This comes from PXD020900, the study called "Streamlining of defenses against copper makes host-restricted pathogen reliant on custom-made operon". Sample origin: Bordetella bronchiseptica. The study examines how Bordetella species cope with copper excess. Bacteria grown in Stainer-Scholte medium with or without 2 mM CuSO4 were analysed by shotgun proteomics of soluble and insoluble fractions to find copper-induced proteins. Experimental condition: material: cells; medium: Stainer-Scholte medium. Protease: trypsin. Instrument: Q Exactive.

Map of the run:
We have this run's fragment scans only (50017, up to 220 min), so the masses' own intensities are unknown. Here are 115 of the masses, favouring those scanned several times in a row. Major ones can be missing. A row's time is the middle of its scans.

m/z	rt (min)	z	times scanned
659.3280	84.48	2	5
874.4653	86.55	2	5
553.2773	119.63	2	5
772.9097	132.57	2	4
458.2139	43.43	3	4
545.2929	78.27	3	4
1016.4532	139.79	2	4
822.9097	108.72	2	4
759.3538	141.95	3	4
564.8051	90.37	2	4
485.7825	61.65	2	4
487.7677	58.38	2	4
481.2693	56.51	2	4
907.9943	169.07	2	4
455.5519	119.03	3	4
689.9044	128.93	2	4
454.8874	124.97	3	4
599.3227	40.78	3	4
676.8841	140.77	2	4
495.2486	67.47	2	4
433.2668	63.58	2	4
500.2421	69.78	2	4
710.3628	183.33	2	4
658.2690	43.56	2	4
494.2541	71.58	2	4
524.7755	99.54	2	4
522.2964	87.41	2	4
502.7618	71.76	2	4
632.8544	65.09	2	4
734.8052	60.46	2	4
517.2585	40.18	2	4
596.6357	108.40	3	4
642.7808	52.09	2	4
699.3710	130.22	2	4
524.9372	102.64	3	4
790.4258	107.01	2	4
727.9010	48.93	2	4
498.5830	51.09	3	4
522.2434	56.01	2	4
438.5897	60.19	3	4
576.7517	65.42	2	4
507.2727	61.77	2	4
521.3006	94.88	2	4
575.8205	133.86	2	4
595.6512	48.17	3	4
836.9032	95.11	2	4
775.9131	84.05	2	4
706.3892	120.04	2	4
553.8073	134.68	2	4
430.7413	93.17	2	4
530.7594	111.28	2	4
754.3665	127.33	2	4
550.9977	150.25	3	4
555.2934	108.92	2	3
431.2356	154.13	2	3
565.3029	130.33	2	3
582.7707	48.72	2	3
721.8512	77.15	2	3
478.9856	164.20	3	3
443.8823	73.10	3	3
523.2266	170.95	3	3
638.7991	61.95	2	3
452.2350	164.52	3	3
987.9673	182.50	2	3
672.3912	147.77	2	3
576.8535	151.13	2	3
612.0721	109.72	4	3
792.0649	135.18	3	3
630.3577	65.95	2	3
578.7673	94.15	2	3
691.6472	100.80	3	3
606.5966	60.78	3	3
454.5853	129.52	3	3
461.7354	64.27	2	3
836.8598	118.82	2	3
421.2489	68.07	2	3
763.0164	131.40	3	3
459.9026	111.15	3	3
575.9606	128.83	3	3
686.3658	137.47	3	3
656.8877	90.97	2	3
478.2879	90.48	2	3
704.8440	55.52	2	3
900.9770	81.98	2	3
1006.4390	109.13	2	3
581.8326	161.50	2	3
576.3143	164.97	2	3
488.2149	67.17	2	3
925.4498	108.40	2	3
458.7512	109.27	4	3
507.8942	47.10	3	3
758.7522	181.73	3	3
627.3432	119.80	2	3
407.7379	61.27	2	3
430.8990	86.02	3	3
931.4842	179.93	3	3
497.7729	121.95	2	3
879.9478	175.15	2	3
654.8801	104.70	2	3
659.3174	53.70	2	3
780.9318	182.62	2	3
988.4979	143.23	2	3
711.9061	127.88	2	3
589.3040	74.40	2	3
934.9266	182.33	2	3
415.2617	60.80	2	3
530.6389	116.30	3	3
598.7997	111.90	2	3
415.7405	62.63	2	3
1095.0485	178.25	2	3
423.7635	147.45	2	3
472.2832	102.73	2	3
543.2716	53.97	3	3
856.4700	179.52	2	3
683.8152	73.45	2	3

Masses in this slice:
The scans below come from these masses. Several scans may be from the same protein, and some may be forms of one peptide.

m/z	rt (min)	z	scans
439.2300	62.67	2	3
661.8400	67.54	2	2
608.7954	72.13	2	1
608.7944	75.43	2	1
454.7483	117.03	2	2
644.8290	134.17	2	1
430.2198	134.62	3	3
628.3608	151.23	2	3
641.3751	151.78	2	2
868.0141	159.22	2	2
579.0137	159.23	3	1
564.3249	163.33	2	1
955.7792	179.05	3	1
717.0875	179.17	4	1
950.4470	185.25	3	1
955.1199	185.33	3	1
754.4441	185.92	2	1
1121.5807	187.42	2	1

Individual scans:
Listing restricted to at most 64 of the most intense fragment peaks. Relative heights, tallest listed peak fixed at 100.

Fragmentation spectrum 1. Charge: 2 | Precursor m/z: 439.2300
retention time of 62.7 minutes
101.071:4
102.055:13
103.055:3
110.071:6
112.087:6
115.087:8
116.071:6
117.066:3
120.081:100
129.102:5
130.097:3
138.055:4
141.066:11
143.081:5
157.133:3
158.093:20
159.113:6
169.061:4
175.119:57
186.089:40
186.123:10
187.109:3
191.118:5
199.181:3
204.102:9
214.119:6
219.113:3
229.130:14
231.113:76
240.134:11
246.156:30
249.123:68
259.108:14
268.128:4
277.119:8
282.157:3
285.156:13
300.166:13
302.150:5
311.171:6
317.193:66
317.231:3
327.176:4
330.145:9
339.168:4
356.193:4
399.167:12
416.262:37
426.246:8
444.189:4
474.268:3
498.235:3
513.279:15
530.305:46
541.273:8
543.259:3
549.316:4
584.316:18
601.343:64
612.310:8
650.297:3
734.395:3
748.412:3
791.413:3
Call: EFANVAAR
Confidence: 99%
Other possibilities: none found
From: Adenylosuccinate lyase (purB, A0ABR4RCY5)
Peak labels: 120.08 [immonium F], 249.12 [a2], 317.19 [y3], 601.34 [y6], 175.12 [y1], 530.31 [y5], 186.09 [int. AN], 416.26 [y4], 246.16 [y2], 158.09 [y1-NH3], 584.32 [y6-NH3], 513.28 [y5-NH3], 229.13 [y2-NH3], 259.11 [b2-H2O], 102.06 [a1], 300.17 [y3-NH3], 285.16 [int. ANV], 186.12 [int. NV-CO], 330.15 [b3-H2O], 277.12 [b2], 115.09 [int. AA-CO], 214.12 [int. NV], 112.09 [immonium R-NH3], 143.08 [int. AA], 191.12 [int. FA-CO], 356.19 [int. ANVA], 444.19 [b4-H2O], 748.41 [y7], 219.11 [int. FA], 543.26 [b5-H2O]

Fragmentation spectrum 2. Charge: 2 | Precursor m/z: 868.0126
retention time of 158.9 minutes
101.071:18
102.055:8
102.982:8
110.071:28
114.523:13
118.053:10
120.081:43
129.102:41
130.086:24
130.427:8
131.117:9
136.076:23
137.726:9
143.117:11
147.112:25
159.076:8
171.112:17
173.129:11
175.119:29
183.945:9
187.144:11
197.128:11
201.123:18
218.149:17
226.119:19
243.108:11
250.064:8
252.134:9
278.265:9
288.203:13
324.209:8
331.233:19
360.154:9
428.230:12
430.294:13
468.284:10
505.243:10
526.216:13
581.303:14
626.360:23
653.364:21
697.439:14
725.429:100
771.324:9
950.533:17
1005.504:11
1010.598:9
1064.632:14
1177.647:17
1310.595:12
Call: ARAEVVVPQLNQVLAK
Confidence: 99%
Other possibilities: none found
From: Adenylosuccinate lyase (purB, A0ABR4RCY5)
Peak labels: 725.43 [b7], 129.10 [y1-H2O], 147.11 [y1], 130.09 [y1-NH3], 626.36 [b6], 653.36 [b12++], 331.23 [y3], 201.12 [y2-NH3], 101.07 [immonium Q], 218.15 [y2], 950.53 [b9], 581.30 [int. PQLNQ], 430.29 [y4], 428.23 [b4], 1010.60 [y9], 102.06 [immonium E]

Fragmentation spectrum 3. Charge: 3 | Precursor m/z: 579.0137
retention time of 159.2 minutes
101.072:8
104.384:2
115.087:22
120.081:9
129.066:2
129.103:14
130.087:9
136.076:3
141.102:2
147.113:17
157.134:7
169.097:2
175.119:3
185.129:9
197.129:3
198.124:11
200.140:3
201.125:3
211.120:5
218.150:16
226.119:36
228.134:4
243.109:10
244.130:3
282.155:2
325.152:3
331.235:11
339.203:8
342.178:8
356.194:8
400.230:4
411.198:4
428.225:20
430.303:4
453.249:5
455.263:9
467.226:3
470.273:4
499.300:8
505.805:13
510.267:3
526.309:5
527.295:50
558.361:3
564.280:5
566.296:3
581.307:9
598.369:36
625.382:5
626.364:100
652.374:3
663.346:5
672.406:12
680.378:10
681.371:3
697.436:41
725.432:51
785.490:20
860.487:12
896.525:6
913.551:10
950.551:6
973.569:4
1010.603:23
Same neutral mass as scan 2, in a different charge state and at about the same time. Recurring here: that scan's b6, b7, b9, y1, y2, y3, y4 and y9.
Call: ARAEVVVPQLNQVLAK
Confidence: 99%
Other possibilities: none found
From: Adenylosuccinate lyase (purB, A0ABR4RCY5)
Peak labels: 626.36 [b6], 725.43 [b7], 527.30 [b5], 697.44 [a7], 598.37 [a6], 226.12 [int. PQ], 1010.60 [y9], 785.49 [y7], 428.23 [b4], 147.11 [y1], 218.15 [y2], 129.10 [y1-H2O], 505.81 [y9++], 672.41 [y6], 331.24 [y3], 198.12 [int. PQ-CO], 680.38 [int. PQLNQV], 243.11 [int. NQ], 913.55 [y8], 581.31 [int. PQLNQ], 185.13 [int. LA], 130.09 [y1-NH3], 455.26 [int. LNQV], 342.18 [int. NQV], 356.19 [int. QLN], 339.20 [int. PQL], 101.07 [immonium Q], 499.30 [a5], 157.13 [int. LA-CO], 896.53 [y8-NH3], 950.55 [b9], 453.25 [int. PQLN], 211.12 [b2-NH3], 411.20 [b4-NH3], 430.30 [y4], 228.13 [int. LN], 400.23 [a4], 197.13 [int. VP], 200.14 [y2-H2O], 510.27 [b5-NH3], 201.13 [y2-NH3], 558.36 [y5], 282.16 [b3-NH3]

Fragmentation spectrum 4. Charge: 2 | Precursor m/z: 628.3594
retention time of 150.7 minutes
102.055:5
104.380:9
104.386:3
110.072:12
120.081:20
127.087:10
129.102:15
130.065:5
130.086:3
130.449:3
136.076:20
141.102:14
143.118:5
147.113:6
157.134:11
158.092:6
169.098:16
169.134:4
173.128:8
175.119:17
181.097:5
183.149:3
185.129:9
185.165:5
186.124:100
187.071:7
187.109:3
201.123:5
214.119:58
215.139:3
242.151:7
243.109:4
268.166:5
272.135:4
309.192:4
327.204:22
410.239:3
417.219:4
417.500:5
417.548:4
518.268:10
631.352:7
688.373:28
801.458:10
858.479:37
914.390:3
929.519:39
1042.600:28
Call: NVLAGLGLTQNR
Confidence: 99%
Other possibilities: none found
From: Adenylosuccinate lyase (purB, A0ABR4RCY5)
Peak labels: 186.12 [a2], 214.12 [b2], 929.52 [y9], 858.48 [y8], 1042.60 [y10], 688.37 [y6], 327.20 [b3], 175.12 [y1], 157.13 [int. LA-CO], 518.27 [y4], 801.46 [y7], 185.13 [int. LA], 242.15 [int. LAG], 631.35 [y5], 158.09 [y1-NH3], 417.22 [y3], 243.11 [int. QN], 272.14 [y2-NH3], 309.19 [b3-H2O], 215.14 [int. LT]

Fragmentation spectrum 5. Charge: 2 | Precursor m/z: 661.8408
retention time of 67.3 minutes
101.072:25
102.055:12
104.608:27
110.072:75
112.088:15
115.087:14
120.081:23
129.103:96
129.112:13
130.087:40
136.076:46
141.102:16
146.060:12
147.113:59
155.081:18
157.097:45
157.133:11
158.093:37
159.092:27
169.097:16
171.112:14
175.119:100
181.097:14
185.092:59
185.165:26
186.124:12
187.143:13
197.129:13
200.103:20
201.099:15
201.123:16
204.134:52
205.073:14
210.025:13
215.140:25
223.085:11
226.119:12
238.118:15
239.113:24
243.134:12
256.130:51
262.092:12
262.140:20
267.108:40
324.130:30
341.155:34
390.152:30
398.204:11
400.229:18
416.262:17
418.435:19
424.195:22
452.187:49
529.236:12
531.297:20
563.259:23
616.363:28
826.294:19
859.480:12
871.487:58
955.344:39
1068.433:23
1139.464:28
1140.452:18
Call: (fo)-THGQPASPTTLGK
Confidence: 80%
Other possibilities: none found
From: Adenylosuccinate lyase (purB, A0ABR4RCY5), if the peptide is right
Peak labels: 129.10 [y1-H2O], 110.07 [immonium H], 147.11 [y1], 871.49 [y9], 204.13 [y2], 256.13 [int. PAS], 452.19 [b4], 267.11 [b2], 130.09 [y1-NH3], 324.13 [b3], 616.36 [y6], 101.07 [immonium Q], 239.11 [a2], 424.20 [a4], 238.12 [int. PAS-H2O], 186.12 [y2-H2O], 102.06 [a1]

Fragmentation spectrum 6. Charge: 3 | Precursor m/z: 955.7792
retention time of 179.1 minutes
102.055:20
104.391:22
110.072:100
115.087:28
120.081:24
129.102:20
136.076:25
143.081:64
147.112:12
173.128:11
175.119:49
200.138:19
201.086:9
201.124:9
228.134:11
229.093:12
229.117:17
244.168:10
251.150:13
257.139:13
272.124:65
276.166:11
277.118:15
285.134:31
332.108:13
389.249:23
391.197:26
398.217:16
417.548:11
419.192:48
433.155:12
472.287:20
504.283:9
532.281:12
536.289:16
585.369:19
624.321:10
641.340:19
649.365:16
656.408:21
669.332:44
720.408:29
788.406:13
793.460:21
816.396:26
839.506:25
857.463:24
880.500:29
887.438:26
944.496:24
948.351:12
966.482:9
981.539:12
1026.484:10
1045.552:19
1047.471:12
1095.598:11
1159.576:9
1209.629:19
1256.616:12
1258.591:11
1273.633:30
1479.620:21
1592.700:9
Call: AAEFIHFAC(cam)TSEDINNTSHALM(ox)LTR
Confidence: 99%
Other possibilities: none found
From: Adenylosuccinate lyase (purB, A0ABR4RCY5)
Peak labels: 110.07 [immonium H], 272.12 [b3], 143.08 [b2], 175.12 [y1], 419.19 [b4], 669.33 [b6], 285.13 [int. HF], 1273.63 [y11], 720.41 [y6], 880.50 [y8-CH4SO], 115.09 [a2], 816.40 [b7], 391.20 [a4], 887.44 [b8], 857.46 [y7], 944.50 [y8], 120.08 [immonium F], 389.25 [y3], 1479.62 [b13], 656.41 [y6-CH4SO], 102.06 [immonium E], 472.29 [y4-CH4SO], 585.37 [y5-CH4SO], 641.34 [a6], 200.14 [int. IN-CO], 1209.63 [y11-CH4SO], 1045.55 [y9], 229.12 [int. DI], 649.37 [y5], 398.22 [int. FIH], 536.29 [y4], 277.12 [int. EF], 332.11 [int. SED], 788.41 [a7], 251.15 [int. IH], 257.14 [int. HF-CO], 229.09 [int. NN], 1047.47 [b9], 433.16 [int. TSED], 1256.62 [y11-NH3], 532.28 [b5], 981.54 [y9-CH4SO], 276.17 [y2], 228.13 [int. IN], 1592.70 [b14], 504.28 [a5], 1159.58 [y10], 201.09 [int. AE], 201.12 [int. DI-CO]

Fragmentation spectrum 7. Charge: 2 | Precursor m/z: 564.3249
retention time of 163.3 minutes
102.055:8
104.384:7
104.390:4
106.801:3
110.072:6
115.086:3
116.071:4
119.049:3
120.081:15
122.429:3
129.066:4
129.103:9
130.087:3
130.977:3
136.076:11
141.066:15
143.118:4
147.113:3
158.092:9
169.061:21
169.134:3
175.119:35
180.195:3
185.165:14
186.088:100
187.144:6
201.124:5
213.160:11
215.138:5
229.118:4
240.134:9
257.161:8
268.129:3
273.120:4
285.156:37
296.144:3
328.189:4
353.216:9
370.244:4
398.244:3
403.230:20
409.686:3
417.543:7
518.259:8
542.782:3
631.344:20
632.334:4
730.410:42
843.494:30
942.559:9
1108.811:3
Call: ANVIVLDLDR
Confidence: 99%
Other possibilities: none found
From: Adenylosuccinate lyase (purB, A0ABR4RCY5)
Peak labels: 186.09 [b2], 730.41 [y6], 285.16 [b3], 175.12 [y1], 843.49 [y7], 169.06 [b2-NH3], 403.23 [y3], 631.34 [y5], 185.17 [int. VI-CO], 213.16 [int. VI], 942.56 [y8], 158.09 [a2], 518.26 [y4], 257.16 [a3], 201.12 [int. LD-CO], 229.12 [int. LD], 328.19 [int. VLD], 370.24 [a4], 273.12 [y2-NH3], 398.24 [b4], 268.13 [b3-NH3]

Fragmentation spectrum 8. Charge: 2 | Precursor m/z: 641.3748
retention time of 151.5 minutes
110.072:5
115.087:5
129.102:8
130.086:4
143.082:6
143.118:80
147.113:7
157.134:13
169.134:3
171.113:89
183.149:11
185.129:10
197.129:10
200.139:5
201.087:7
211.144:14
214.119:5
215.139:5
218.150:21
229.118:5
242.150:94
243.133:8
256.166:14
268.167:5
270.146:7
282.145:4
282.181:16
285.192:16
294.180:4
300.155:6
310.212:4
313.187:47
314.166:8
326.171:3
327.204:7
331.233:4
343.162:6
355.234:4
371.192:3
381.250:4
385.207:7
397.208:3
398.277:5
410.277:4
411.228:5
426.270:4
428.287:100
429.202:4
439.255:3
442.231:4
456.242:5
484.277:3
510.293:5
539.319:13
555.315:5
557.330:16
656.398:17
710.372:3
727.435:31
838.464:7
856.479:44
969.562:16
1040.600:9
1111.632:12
Call: AVAAIEAVEPLAK
Confidence: 99%
Other possibilities: none found
From: Adenylosuccinate lyase (purB, A0ABR4RCY5)
Peak labels: 428.29 [y4], 242.15 [b3], 171.11 [b2], 143.12 [a2], 313.19 [b4], 856.48 [y8], 727.44 [y7], 218.15 [y2], 656.40 [y6], 557.33 [y5], 969.56 [y9], 285.19 [a4], 282.18 [int. PLA], 256.17 [int. AAI], 211.14 [int. PL], 157.13 [int. AI-CO], 539.32 [y5-H2O], 1111.63 [y11], 183.15 [int. PL-CO], 185.13 [int. AI], 1040.60 [y10], 243.13 [int. IE], 129.10 [y1-H2O], 838.46 [y8-H2O], 147.11 [y1], 385.21 [int. AAIE], 201.09 [int. EA], 143.08 [int. AA], 300.16 [int. EAV], 200.14 [y2-H2O], 229.12 [int. VE], 215.14 [int. IE-CO], 115.09 [int. AA-CO], 555.32 [b6], 398.28 [a5], 130.09 [y1-NH3], 331.23 [y3], 282.15 [int. EAV-H2O], 355.23 [int. VAAI], 410.28 [y4-H2O], 426.27 [b5], 326.17 [int. VEP], 439.26 [int. VEPL], 397.21 [int. AVEP]

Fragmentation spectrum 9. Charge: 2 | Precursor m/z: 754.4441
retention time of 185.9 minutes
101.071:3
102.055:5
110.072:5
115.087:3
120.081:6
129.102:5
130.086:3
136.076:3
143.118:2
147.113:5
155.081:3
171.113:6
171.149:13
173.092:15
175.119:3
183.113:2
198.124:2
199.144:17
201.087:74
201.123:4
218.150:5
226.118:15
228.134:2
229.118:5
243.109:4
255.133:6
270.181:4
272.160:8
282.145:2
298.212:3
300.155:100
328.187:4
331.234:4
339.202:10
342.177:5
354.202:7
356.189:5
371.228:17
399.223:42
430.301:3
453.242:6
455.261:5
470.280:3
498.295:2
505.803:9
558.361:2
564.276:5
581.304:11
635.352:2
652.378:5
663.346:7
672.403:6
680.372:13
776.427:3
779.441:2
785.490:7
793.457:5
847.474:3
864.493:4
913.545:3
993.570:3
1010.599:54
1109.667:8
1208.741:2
Compared with scan 2, this peptide measures about 227.14 Da lighter. Shared peaks include scan 2's y1, y2, y3, y4 and y9. Shifted by that mass: that scan's b4 to 201.09 (b2 here), b6 to 399.22 (b4 here), b7 to 498.30 (b5 here).
Call: AEVVVPQLNQVLAK
Confidence: 99%
Other possibilities: none found
From: Adenylosuccinate lyase (purB, A0ABR4RCY5)
Peak labels: 300.16 [b3], 201.09 [b2], 1010.60 [y9], 399.22 [b4], 371.23 [a4], 199.14 [int. VV], 226.12 [int. PQ], 173.09 [a2], 680.37 [int. PQLNQV], 171.15 [int. VV-CO], 581.30 [int. PQLNQ], 339.20 [int. PQL], 505.80 [y9++], 272.16 [a3], 1109.67 [y10], 785.49 [y7], 453.24 [int. PQLN], 672.40 [y6], 147.11 [y1], 455.26 [int. LNQV], 218.15 [y2], 129.10 [y1-H2O], 102.06 [immonium E], 342.18 [int. NQV], 229.12 [int. EV], 331.23 [y3], 243.11 [int. NQ], 328.19 [int. EVV], 201.12 [y2-NH3], 993.57 [y9-NH3], 430.30 [y4], 101.07 [immonium Q], 298.21 [int. VVV], 913.55 [y8], 130.09 [y1-NH3], 198.12 [int. PQ-CO], 558.36 [y5], 498.30 [b5], 1208.74 [y11], 282.15 [b3-H2O], 228.13 [int. LN]

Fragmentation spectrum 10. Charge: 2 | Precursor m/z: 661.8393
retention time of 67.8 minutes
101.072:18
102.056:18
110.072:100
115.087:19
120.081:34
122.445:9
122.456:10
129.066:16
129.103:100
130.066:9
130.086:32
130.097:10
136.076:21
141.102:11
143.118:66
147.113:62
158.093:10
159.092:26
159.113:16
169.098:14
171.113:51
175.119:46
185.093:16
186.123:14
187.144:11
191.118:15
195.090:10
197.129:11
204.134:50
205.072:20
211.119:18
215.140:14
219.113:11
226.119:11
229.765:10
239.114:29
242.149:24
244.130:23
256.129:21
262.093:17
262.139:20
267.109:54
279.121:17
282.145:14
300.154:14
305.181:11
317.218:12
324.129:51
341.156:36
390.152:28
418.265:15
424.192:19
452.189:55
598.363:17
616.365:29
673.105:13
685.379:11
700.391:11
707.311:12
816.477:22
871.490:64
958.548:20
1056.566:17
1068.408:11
Call: (fo)-THGQPASPTTLGK
Confidence: 90%
Other possibilities: none found
From: Adenylosuccinate lyase (purB, A0ABR4RCY5)
Peak labels: 129.10 [y1-H2O], 110.07 [immonium H], 871.49 [y9], 147.11 [y1], 452.19 [b4], 267.11 [b2], 324.13 [b3], 204.13 [y2], 130.09 [y1-NH3], 239.11 [a2], 616.37 [y6], 256.13 [int. PAS], 424.19 [a4], 101.07 [immonium Q], 102.06 [a1], 1056.57 [y11], 418.27 [y4], 282.15 [int. PTT-H2O], 300.15 [int. PTT], 186.12 [y2-H2O], 707.31 [b7], 317.22 [y3]

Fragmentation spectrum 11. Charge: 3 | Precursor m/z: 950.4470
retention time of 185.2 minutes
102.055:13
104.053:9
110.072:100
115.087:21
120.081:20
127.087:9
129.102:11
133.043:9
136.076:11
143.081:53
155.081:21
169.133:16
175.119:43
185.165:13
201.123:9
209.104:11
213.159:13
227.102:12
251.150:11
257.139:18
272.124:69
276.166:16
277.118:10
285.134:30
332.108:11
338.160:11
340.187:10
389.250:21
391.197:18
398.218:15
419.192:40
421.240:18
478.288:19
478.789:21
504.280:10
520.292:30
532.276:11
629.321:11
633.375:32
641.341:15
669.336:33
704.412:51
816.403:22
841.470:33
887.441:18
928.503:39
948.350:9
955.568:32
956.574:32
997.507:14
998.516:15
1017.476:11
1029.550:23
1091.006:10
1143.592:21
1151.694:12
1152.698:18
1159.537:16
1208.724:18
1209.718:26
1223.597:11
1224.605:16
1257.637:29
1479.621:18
Against scan 6, the neutral mass is about 16.00 Da lighter. Recurring here: that scan's b5, b6, b7, b8, b13, y1, y2 and y3. Shifted by that mass: scan 6's y4 to 520.29, y5 to 633.38, y6 to 704.41, y7 to 841.47, y8 to 928.50.
Call: AAEFIHFAC(cam)TSEDINNTSHALMLTR
Confidence: 99%
Other possibilities: none found
From: Adenylosuccinate lyase (purB, A0ABR4RCY5)
Peak labels: 110.07 [immonium H], 272.12 [b3], 143.08 [b2], 704.41 [y6], 175.12 [y1], 419.19 [b4], 928.50 [y8], 841.47 [y7], 669.34 [b6], 633.38 [y5], 285.13 [int. HF], 520.29 [y4], 1257.64 [y11], 1029.55 [y9], 816.40 [b7], 389.25 [y3], 115.09 [a2], 1143.59 [y10], 120.08 [immonium F], 391.20 [a4], 887.44 [b8], 421.24 [y7++], 1479.62 [b13], 257.14 [int. HF-CO], 1159.54 [y20++], 276.17 [y2], 398.22 [int. FIH], 641.34 [a6], 102.06 [immonium E], 1017.48 [y18++], 251.15 [int. IH], 629.32 [y11++], 209.10 [int. HA], 532.28 [b5], 332.11 [int. SED], 277.12 [int. EF], 1091.01 [y19++], 504.28 [a5], 104.05 [immonium M], 133.04 [immonium C(cam)]
Looks chimeric with: LVAYAHAGVDPEIMGIGPVPATQAALKR/3 at m/z 949.19, with 213.16 [b2], 955.57 [y9], 997.51 [b10], 1151.69 [y11], 1223.60 [b12]

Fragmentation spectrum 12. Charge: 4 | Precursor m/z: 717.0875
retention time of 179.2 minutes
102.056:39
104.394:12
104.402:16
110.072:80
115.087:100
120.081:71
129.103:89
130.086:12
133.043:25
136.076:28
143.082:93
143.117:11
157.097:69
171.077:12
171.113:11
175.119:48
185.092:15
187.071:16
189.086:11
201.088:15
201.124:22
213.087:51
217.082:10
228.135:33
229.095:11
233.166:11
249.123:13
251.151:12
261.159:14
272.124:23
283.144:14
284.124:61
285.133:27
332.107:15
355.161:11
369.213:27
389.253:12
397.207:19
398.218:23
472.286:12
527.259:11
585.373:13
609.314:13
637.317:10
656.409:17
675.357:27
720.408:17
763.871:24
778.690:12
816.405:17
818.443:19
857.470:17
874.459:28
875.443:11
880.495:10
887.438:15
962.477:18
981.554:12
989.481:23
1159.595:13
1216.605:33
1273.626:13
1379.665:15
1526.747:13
The same neutral mass as scan 6, in a different charge state and at about the same time. Shared peaks include scan 6's b7, b8, y1, y3, y6, y7, y10 and y11.
Call: AAEFIHFAC(cam)TSEDINNTSHALM(ox)LTR
Confidence: 90%
Other possibilities: none found
From: Adenylosuccinate lyase (purB, A0ABR4RCY5)
Peak labels: 115.09 [a2], 143.08 [b2], 110.07 [immonium H], 120.08 [immonium F], 175.12 [y1], 102.06 [immonium E], 133.04 [immonium C(cam)], 272.12 [b3], 398.22 [int. FIH], 720.41 [y6], 656.41 [y6-CH4SO], 816.41 [b7], 857.47 [y7], 332.11 [int. SED], 887.44 [b8], 585.37 [y5-CH4SO], 1159.60 [y10], 1273.63 [y11], 389.25 [y3], 981.55 [y9-CH4SO], 472.29 [y4-CH4SO], 778.69 [y20+++], 527.26 [int. EFIH], 880.50 [y8-CH4SO], 637.32 [y11++]
Looks chimeric with: GVAPDAIFYGGLDAQSGPMKR/3 at m/z 717.36, with 157.10 [b2], 228.14 [b3], 675.36 [y6], 874.46 [y8], 989.48 [y9], 1216.61 [y12], 1526.75 [y14]

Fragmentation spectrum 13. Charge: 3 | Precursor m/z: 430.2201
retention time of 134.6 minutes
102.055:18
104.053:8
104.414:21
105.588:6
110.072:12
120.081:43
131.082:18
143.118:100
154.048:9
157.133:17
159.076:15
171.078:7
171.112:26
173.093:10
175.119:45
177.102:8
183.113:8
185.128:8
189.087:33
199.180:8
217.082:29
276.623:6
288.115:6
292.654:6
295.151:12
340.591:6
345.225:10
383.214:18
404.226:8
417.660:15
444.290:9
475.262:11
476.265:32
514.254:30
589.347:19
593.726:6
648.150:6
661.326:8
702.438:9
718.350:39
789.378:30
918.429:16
Call: GLLSEAGFMAHR
Confidence: 99%
Other possibilities: none found
From: Adenylosuccinate lyase (purB, A0ABR4RCY5)
Peak labels: 143.12 [a2], 175.12 [y1], 120.08 [immonium F], 718.35 [y6], 189.09 [int. SE-CO], 514.25 [y4], 789.38 [y7], 217.08 [int. SE], 171.11 [b2], 102.06 [immonium E], 383.21 [y3], 918.43 [y8], 110.07 [immonium H], 295.15 [y2-NH3], 661.33 [y5], 104.05 [immonium M]

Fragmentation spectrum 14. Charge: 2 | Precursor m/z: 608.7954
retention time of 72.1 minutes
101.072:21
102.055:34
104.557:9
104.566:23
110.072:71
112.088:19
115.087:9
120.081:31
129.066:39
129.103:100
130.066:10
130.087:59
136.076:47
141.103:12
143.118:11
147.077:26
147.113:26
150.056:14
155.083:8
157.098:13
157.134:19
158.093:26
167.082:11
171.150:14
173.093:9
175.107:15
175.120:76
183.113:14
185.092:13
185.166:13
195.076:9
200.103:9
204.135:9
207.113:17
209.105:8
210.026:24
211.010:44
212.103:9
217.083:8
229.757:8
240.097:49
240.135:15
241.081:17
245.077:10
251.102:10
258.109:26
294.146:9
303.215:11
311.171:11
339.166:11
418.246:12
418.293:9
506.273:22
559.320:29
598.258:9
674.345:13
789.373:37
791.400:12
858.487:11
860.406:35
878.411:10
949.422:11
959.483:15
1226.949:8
Call: EQVADDAELAR
Confidence: 99%
Other possibilities: none found
From: Adenylosuccinate lyase (purB, A0ABR4RCY5)
Peak labels: 175.12 [y1], 240.10 [b2-H2O], 789.37 [y7], 860.41 [y8], 102.06 [a1], 559.32 [y5], 158.09 [y1-NH3], 258.11 [b2], 101.07 [immonium Q], 112.09 [immonium R-NH3], 241.08 [b2-NH3], 959.48 [y9], 674.35 [y6], 339.17 [b3-H2O]

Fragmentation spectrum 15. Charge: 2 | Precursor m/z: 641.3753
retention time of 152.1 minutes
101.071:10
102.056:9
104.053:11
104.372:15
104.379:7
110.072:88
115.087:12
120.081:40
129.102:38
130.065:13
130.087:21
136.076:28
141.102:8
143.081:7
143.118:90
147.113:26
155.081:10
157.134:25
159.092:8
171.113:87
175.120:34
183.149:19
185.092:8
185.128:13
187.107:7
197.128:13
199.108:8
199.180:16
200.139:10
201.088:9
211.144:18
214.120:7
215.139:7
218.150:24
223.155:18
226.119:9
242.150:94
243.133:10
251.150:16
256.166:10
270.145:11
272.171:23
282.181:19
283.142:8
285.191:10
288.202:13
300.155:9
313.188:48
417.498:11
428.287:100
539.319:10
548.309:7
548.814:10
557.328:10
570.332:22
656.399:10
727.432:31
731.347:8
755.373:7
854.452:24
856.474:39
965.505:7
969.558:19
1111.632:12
The same precursor as scan 8. The peaks in common include that scan's y2, y4, y5, y6, y7, y8, y9 and y11.
Call: AVAAIEAVEPLAK
Confidence: 99%
Other possibilities: none found
From: Adenylosuccinate lyase (purB, A0ABR4RCY5)
Peak labels: 428.29 [y4], 242.15 [b3], 143.12 [a2], 171.11 [b2], 313.19 [b4], 856.47 [y8], 129.10 [y1-H2O], 727.43 [y7], 147.11 [y1], 157.13 [int. AI-CO], 854.45 [b9], 218.15 [y2], 130.09 [y1-NH3], 969.56 [y9], 183.15 [int. PL-CO], 282.18 [int. PLA], 211.14 [int. PL], 185.13 [int. AI], 1111.63 [y11], 115.09 [int. AA-CO], 200.14 [y2-H2O], 656.40 [y6], 557.33 [y5], 539.32 [y5-H2O], 243.13 [int. IE], 256.17 [int. AAI], 285.19 [a4], 300.16 [int. EAV], 201.09 [int. EA], 102.06 [immonium E], 143.08 [int. AA], 215.14 [int. IE-CO]

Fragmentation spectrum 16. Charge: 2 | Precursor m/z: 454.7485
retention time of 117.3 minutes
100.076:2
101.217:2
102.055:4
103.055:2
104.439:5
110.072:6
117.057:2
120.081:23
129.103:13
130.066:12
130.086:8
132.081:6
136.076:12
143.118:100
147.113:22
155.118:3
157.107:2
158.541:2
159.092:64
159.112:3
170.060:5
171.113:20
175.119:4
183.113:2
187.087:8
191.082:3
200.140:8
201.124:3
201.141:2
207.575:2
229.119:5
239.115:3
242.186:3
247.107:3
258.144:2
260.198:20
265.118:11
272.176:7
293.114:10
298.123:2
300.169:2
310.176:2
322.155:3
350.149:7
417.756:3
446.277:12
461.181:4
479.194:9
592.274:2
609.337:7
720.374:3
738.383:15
Call: AVEYWLK
Confidence: 99%
Other possibilities: none found
From: Adenylosuccinate lyase (purB, A0ABR4RCY5)
Peak labels: 143.12 [a2], 159.09 [immonium W], 147.11 [y1], 171.11 [b2], 260.20 [y2], 738.38 [y5], 129.10 [y1-H2O], 136.08 [immonium Y], 446.28 [y3], 265.12 [int. EY-CO], 293.11 [int. EY], 479.19 [int. EYW], 130.09 [y1-NH3], 272.18 [int. WL-CO], 609.34 [y4], 350.15 [int. YW], 229.12 [int. VE], 102.06 [immonium E], 461.18 [int. EYW-H2O], 201.12 [int. VE-CO], 322.16 [int. YW-CO], 242.19 [y2-H2O], 720.37 [y5-H2O], 300.17 [int. WL], 592.27 [int. EYWL]

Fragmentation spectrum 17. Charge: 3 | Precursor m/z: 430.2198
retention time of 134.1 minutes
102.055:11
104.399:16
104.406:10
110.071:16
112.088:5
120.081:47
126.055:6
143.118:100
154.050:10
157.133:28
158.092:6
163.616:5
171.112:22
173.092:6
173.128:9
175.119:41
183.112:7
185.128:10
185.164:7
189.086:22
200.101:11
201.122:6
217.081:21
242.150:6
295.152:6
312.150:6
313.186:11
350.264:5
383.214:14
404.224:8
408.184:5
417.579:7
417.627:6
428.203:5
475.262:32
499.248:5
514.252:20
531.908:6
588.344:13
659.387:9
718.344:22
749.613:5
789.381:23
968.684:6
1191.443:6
The same precursor as scan 13. Recurring here: that scan's b2, y1, y3, y4, y6 and y7.
Call: GLLSEAGFMAHR
Confidence: 99%
Other possibilities: none found
From: Adenylosuccinate lyase (purB, A0ABR4RCY5)
Peak labels: 143.12 [a2], 120.08 [immonium F], 175.12 [y1], 789.38 [y7], 189.09 [int. SE-CO], 718.34 [y6], 171.11 [b2], 217.08 [int. SE], 514.25 [y4], 110.07 [immonium H], 383.21 [y3], 102.06 [immonium E], 173.13 [int. LS-CO], 183.11 [int. LS-H2O], 201.12 [int. LS], 295.15 [y2-NH3], 158.09 [y1-NH3], 112.09 [immonium R-NH3]

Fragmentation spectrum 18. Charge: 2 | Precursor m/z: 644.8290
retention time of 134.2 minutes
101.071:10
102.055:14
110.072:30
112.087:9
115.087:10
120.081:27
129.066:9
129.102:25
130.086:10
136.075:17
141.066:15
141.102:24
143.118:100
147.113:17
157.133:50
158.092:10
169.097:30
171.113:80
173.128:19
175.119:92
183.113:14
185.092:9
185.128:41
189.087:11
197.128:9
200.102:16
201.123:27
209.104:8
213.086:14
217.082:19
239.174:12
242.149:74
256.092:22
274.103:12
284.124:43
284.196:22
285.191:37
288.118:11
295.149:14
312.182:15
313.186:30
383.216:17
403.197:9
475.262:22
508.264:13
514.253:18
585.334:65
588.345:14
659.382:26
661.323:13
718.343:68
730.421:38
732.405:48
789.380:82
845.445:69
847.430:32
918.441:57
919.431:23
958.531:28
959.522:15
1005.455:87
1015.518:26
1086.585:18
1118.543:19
Same neutral mass as scan 13, at another charge and at about the same time. Shared peaks include scan 13's b2, y1, y3, y4, y5, y6 and y7.
Call: GLLSEAGFMAHR
Confidence: 99%
Other possibilities: none found
From: Adenylosuccinate lyase (purB, A0ABR4RCY5)
Peak labels: 143.12 [a2], 175.12 [y1], 1005.46 [y9], 789.38 [y7], 171.11 [b2], 718.34 [y6], 110.07 [immonium H], 120.08 [immonium F], 201.12 [int. LS], 284.20 [b3], 173.13 [int. LS-CO], 1118.54 [y10], 217.08 [int. SE], 514.25 [y4], 383.22 [y3], 312.18 [y2], 183.11 [int. LS-H2O], 102.06 [immonium E], 295.15 [y2-NH3], 661.32 [y5], 288.12 [int. SEA], 189.09 [int. SE-CO], 158.09 [y1-NH3], 101.07 [int. AG-CO], 129.07 [int. AG], 112.09 [immonium R-NH3], 209.10 [int. AH]
Looks chimeric with: ASDPADFPALER/2 at m/z 644.81, with 274.10 [b3], 585.33 [y5], 732.41 [y6], 847.43 [y7], 1015.52 [y9]

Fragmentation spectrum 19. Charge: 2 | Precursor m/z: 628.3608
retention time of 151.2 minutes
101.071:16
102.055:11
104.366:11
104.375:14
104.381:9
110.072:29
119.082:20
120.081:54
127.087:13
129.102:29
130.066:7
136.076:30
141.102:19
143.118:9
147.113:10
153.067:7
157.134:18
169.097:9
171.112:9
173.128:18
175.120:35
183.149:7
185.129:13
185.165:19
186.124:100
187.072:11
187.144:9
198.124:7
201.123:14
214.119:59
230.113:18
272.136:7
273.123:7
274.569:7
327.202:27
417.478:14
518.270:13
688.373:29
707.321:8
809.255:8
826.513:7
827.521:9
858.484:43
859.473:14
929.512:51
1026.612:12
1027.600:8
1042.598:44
The same precursor as scan 4. The peaks in common include scan 4's b2, b3, y1, y4, y6, y8, y9 and y10.
Call: NVLAGLGLTQNR
Confidence: 99%
Other possibilities: none found
From: Adenylosuccinate lyase (purB, A0ABR4RCY5)
Peak labels: 186.12 [a2], 214.12 [b2], 929.51 [y9], 1042.60 [y10], 858.48 [y8], 175.12 [y1], 688.37 [y6], 327.20 [b3], 157.13 [int. LA-CO], 230.11 [int. TQ], 101.07 [immonium Q], 185.13 [int. LA], 518.27 [y4], 143.12 [int. GL-CO], 171.11 [int. GL], 272.14 [y2-NH3]

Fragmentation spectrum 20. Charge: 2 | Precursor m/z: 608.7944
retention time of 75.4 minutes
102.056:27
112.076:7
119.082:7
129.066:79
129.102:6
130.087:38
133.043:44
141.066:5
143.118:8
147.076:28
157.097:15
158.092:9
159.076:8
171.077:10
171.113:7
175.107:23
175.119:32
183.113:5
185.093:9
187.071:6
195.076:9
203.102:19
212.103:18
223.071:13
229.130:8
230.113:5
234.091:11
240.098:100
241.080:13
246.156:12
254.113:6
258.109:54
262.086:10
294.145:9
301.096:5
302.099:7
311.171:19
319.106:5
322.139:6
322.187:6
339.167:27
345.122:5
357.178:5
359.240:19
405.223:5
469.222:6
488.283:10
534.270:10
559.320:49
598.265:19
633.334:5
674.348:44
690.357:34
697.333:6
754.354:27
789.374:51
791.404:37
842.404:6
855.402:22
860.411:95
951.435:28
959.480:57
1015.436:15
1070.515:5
Same precursor as scan 14, but 3 min later. Shared peaks include that scan's b2, y1, y5, y6, y7, y8 and y9.
Call: EQVADDAELAR
Confidence: 99%
Other possibilities: none found
From: Adenylosuccinate lyase (purB, A0ABR4RCY5)
Peak labels: 240.10 [b2-H2O], 860.41 [y8], 959.48 [y9], 258.11 [b2], 789.37 [y7], 559.32 [y5], 674.35 [y6], 175.12 [y1], 339.17 [b3-H2O], 102.06 [a1], 359.24 [y3], 241.08 [b2-NH3], 246.16 [y2], 488.28 [y4], 158.09 [y1-NH3], 159.08 [int. AD-CO], 143.12 [int. VA-CO], 229.13 [y2-NH3], 302.10 [int. ADD], 171.11 [int. VA], 187.07 [int. AD], 842.40 [y8-H2O], 1070.52 [y10-NH3], 357.18 [b3], 230.11 [a2]
Looks chimeric with: TTC(cam)TGVEM(ox)FR/2 at m/z 609.27, with 203.10 [b2], 322.19 [y2], 469.22 [y3], 598.27 [y4], 697.33 [y5], 754.35 [y6], 855.40 [y7], 1015.44 [y8]

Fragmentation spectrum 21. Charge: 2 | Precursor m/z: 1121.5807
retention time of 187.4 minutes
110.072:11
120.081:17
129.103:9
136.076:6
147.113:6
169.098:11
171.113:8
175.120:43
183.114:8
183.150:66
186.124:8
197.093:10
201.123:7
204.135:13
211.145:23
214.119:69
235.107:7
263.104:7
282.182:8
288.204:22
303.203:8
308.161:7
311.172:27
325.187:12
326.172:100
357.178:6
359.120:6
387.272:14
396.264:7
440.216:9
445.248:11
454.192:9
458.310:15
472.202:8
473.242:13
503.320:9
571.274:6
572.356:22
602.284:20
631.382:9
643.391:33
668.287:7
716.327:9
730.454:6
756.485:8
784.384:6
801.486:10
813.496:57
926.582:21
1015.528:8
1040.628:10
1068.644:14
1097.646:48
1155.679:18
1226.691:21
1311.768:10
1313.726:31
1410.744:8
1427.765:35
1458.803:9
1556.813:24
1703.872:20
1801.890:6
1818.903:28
Call: VNPIDFENSEGNLGLANAVLR
Confidence: 99%
Other possibilities: none found
From: Adenylosuccinate lyase (purB, A0ABR4RCY5)
Peak labels: 326.17 [int. PID], 214.12 [b2], 183.15 [int. PI-CO], 813.50 [y8], 1097.65 [y11], 175.12 [y1], 1427.77 [y14], 643.39 [y6], 1313.73 [y13], 1818.90 [y17], 311.17 [b3], 1556.81 [y15], 211.15 [int. PI], 288.20 [y2], 572.36 [y5], 926.58 [y9], 1226.69 [y12], 1703.87 [y16], 602.28 [int. PIDFE], 120.08 [immonium F], 458.31 [y4], 387.27 [y3], 473.24 [int. PIDF], 325.19 [int. NPI], 1040.63 [y10], 197.09 [b2-NH3], 716.33 [int. PIDFEN], 440.22 [int. NPID], 171.11 [int. LG], 186.12 [a2], 1410.74 [y14-NH3], 263.10 [int. DF], 235.11 [int. DF-CO], 1801.89 [y17-NH3]

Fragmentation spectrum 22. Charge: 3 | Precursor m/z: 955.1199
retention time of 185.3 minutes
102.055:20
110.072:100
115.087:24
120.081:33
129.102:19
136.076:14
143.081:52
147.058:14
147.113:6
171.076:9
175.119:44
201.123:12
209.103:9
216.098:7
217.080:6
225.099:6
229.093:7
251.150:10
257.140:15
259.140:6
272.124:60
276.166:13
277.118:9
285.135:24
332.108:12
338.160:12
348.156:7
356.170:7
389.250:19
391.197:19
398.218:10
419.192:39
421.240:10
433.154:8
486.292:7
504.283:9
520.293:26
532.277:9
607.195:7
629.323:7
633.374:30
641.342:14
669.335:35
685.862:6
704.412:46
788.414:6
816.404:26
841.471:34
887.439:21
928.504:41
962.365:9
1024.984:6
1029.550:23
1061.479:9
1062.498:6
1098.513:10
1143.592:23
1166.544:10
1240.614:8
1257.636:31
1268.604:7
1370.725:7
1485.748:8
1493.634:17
Compared with scan 11, this peptide measures about 14.02 Da heavier. The peaks in common include that scan's y6, y7, y7++, y8, y9, y10, y11 and y11++. Moved by the same mass, divided by the ion's charge: scan 11's b13 to 1493.63, y20++ to 1166.54.
Call: AAEFIHFAC(pam)TSEDINNTSHALMLTR
Confidence: 90%
Other possibilities: none found
From: Adenylosuccinate lyase (purB, A0ABR4RCY5)
Peak labels: 110.07 [immonium H], 272.12 [b3], 143.08 [b2], 704.41 [y6], 175.12 [y1], 928.50 [y8], 419.19 [b4], 669.34 [b6], 841.47 [y7], 120.08 [immonium F], 1257.64 [y11], 633.37 [y5], 816.40 [b7], 520.29 [y4], 115.09 [a2], 285.14 [int. HF], 1029.55 [y9], 1143.59 [y10], 887.44 [b8], 102.06 [immonium E], 389.25 [y3], 391.20 [a4], 1493.63 [b13], 257.14 [int. HF-CO], 641.34 [a6], 276.17 [y2], 332.11 [int. SED], 251.15 [int. IH], 398.22 [int. FIH], 1166.54 [y20++], 421.24 [y7++], 532.28 [b5], 277.12 [int. EF], 209.10 [int. HA], 1061.48 [b9], 504.28 [a5], 1485.75 [y13], 1240.61 [y11-NH3], 433.15 [int. TSED], 1370.73 [y12], 356.17 [int. HFA], 348.16 [int. AEF], 629.32 [y11++], 229.09 [int. NN], 216.10 [int. NT], 259.14 [y2-NH3], 217.08 [int. SE], 685.86 [y12++], 225.10 [int. SH]

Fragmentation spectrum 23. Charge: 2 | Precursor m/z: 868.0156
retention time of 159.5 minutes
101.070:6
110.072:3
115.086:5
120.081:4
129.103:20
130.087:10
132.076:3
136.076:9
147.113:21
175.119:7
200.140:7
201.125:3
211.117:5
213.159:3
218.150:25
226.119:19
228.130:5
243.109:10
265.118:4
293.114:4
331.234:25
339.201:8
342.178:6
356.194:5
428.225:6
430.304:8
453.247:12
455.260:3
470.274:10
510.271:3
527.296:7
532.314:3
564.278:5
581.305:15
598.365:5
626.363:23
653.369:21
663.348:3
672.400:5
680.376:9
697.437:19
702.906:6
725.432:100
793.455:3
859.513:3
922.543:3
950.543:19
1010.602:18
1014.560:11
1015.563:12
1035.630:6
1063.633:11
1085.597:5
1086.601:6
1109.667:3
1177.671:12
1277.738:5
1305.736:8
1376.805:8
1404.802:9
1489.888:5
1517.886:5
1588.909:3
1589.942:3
The same neutral mass as scan 3, at another charge and at about the same time. The peaks in common include scan 3's b7, b9, y1, y2, y3, y4, y6 and y9.
Call: ARAEVVVPQLNQVLAK
Confidence: 99%
Other possibilities: none found
From: Adenylosuccinate lyase (purB, A0ABR4RCY5)
Peak labels: 725.43 [b7], 218.15 [y2], 331.23 [y3], 626.36 [b6], 147.11 [y1], 653.37 [b12++], 129.10 [y1-H2O], 226.12 [int. PQ], 950.54 [b9], 697.44 [a7], 1010.60 [y9], 581.31 [int. PQLNQ], 453.25 [int. PQLN], 1177.67 [b11], 1063.63 [b10], 243.11 [int. NQ], 130.09 [y1-NH3], 680.38 [int. PQLNQV], 1404.80 [b13], 430.30 [y4], 1305.74 [b12], 339.20 [int. PQL], 1376.81 [a13], 527.30 [b5], 200.14 [y2-H2O], 428.23 [b4], 702.91 [b13++], 1035.63 [a10], 342.18 [int. NQV], 101.07 [immonium Q], 598.37 [a6], 1517.89 [b14], 211.12 [b2-NH3], 356.19 [int. QLN], 1277.74 [a12], 1489.89 [y14-H2O], 672.40 [y6], 1109.67 [y10], 213.16 [int. VL], 455.26 [int. LNQV], 1588.91 [b15], 201.13 [y2-NH3], 922.54 [a9], 859.51 [precursor-NH3++], 510.27 [b5-NH3], 532.31 [b10++]

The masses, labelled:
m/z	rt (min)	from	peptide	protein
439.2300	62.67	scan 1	EFANVAAR	purB
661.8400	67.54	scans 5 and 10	(fo)-THGQPASPTTLGK	purB
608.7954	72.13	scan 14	EQVADDAELAR	purB
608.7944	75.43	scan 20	EQVADDAELAR	purB
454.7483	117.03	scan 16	AVEYWLK	purB
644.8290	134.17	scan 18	GLLSEAGFMAHR	purB
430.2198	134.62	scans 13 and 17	GLLSEAGFMAHR	purB
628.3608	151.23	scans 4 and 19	NVLAGLGLTQNR	purB
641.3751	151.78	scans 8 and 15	AVAAIEAVEPLAK	purB
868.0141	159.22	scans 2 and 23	ARAEVVVPQLNQVLAK	purB
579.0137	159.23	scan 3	ARAEVVVPQLNQVLAK	purB
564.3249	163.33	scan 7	ANVIVLDLDR	purB
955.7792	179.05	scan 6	AAEFIHFAC(cam)TSEDINNTSHALM(ox)LTR	purB
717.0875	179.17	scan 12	AAEFIHFAC(cam)TSEDINNTSHALM(ox)LTR	purB
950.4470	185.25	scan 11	AAEFIHFAC(cam)TSEDINNTSHALMLTR	purB
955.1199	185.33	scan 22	AAEFIHFAC(pam)TSEDINNTSHALMLTR	purB
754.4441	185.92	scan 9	AEVVVPQLNQVLAK	purB
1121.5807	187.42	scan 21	VNPIDFENSEGNLGLANAVLR	purB

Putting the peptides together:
- Scans 1, 2, 3, 4, 6, 7, 8, 9, 10, 11, 12, 13, 14, 15, 16, 17, 18, 19, 20, 21, 22 and 23: 12 peptides of Adenylosuccinate lyase (purB, A0ABR4RCY5). These scans cover residues 29-40, 98-156, 173-193, 197-209, 235-246, 267-276 and 305-325 of its 458 residues. Scan 5 may belong here too.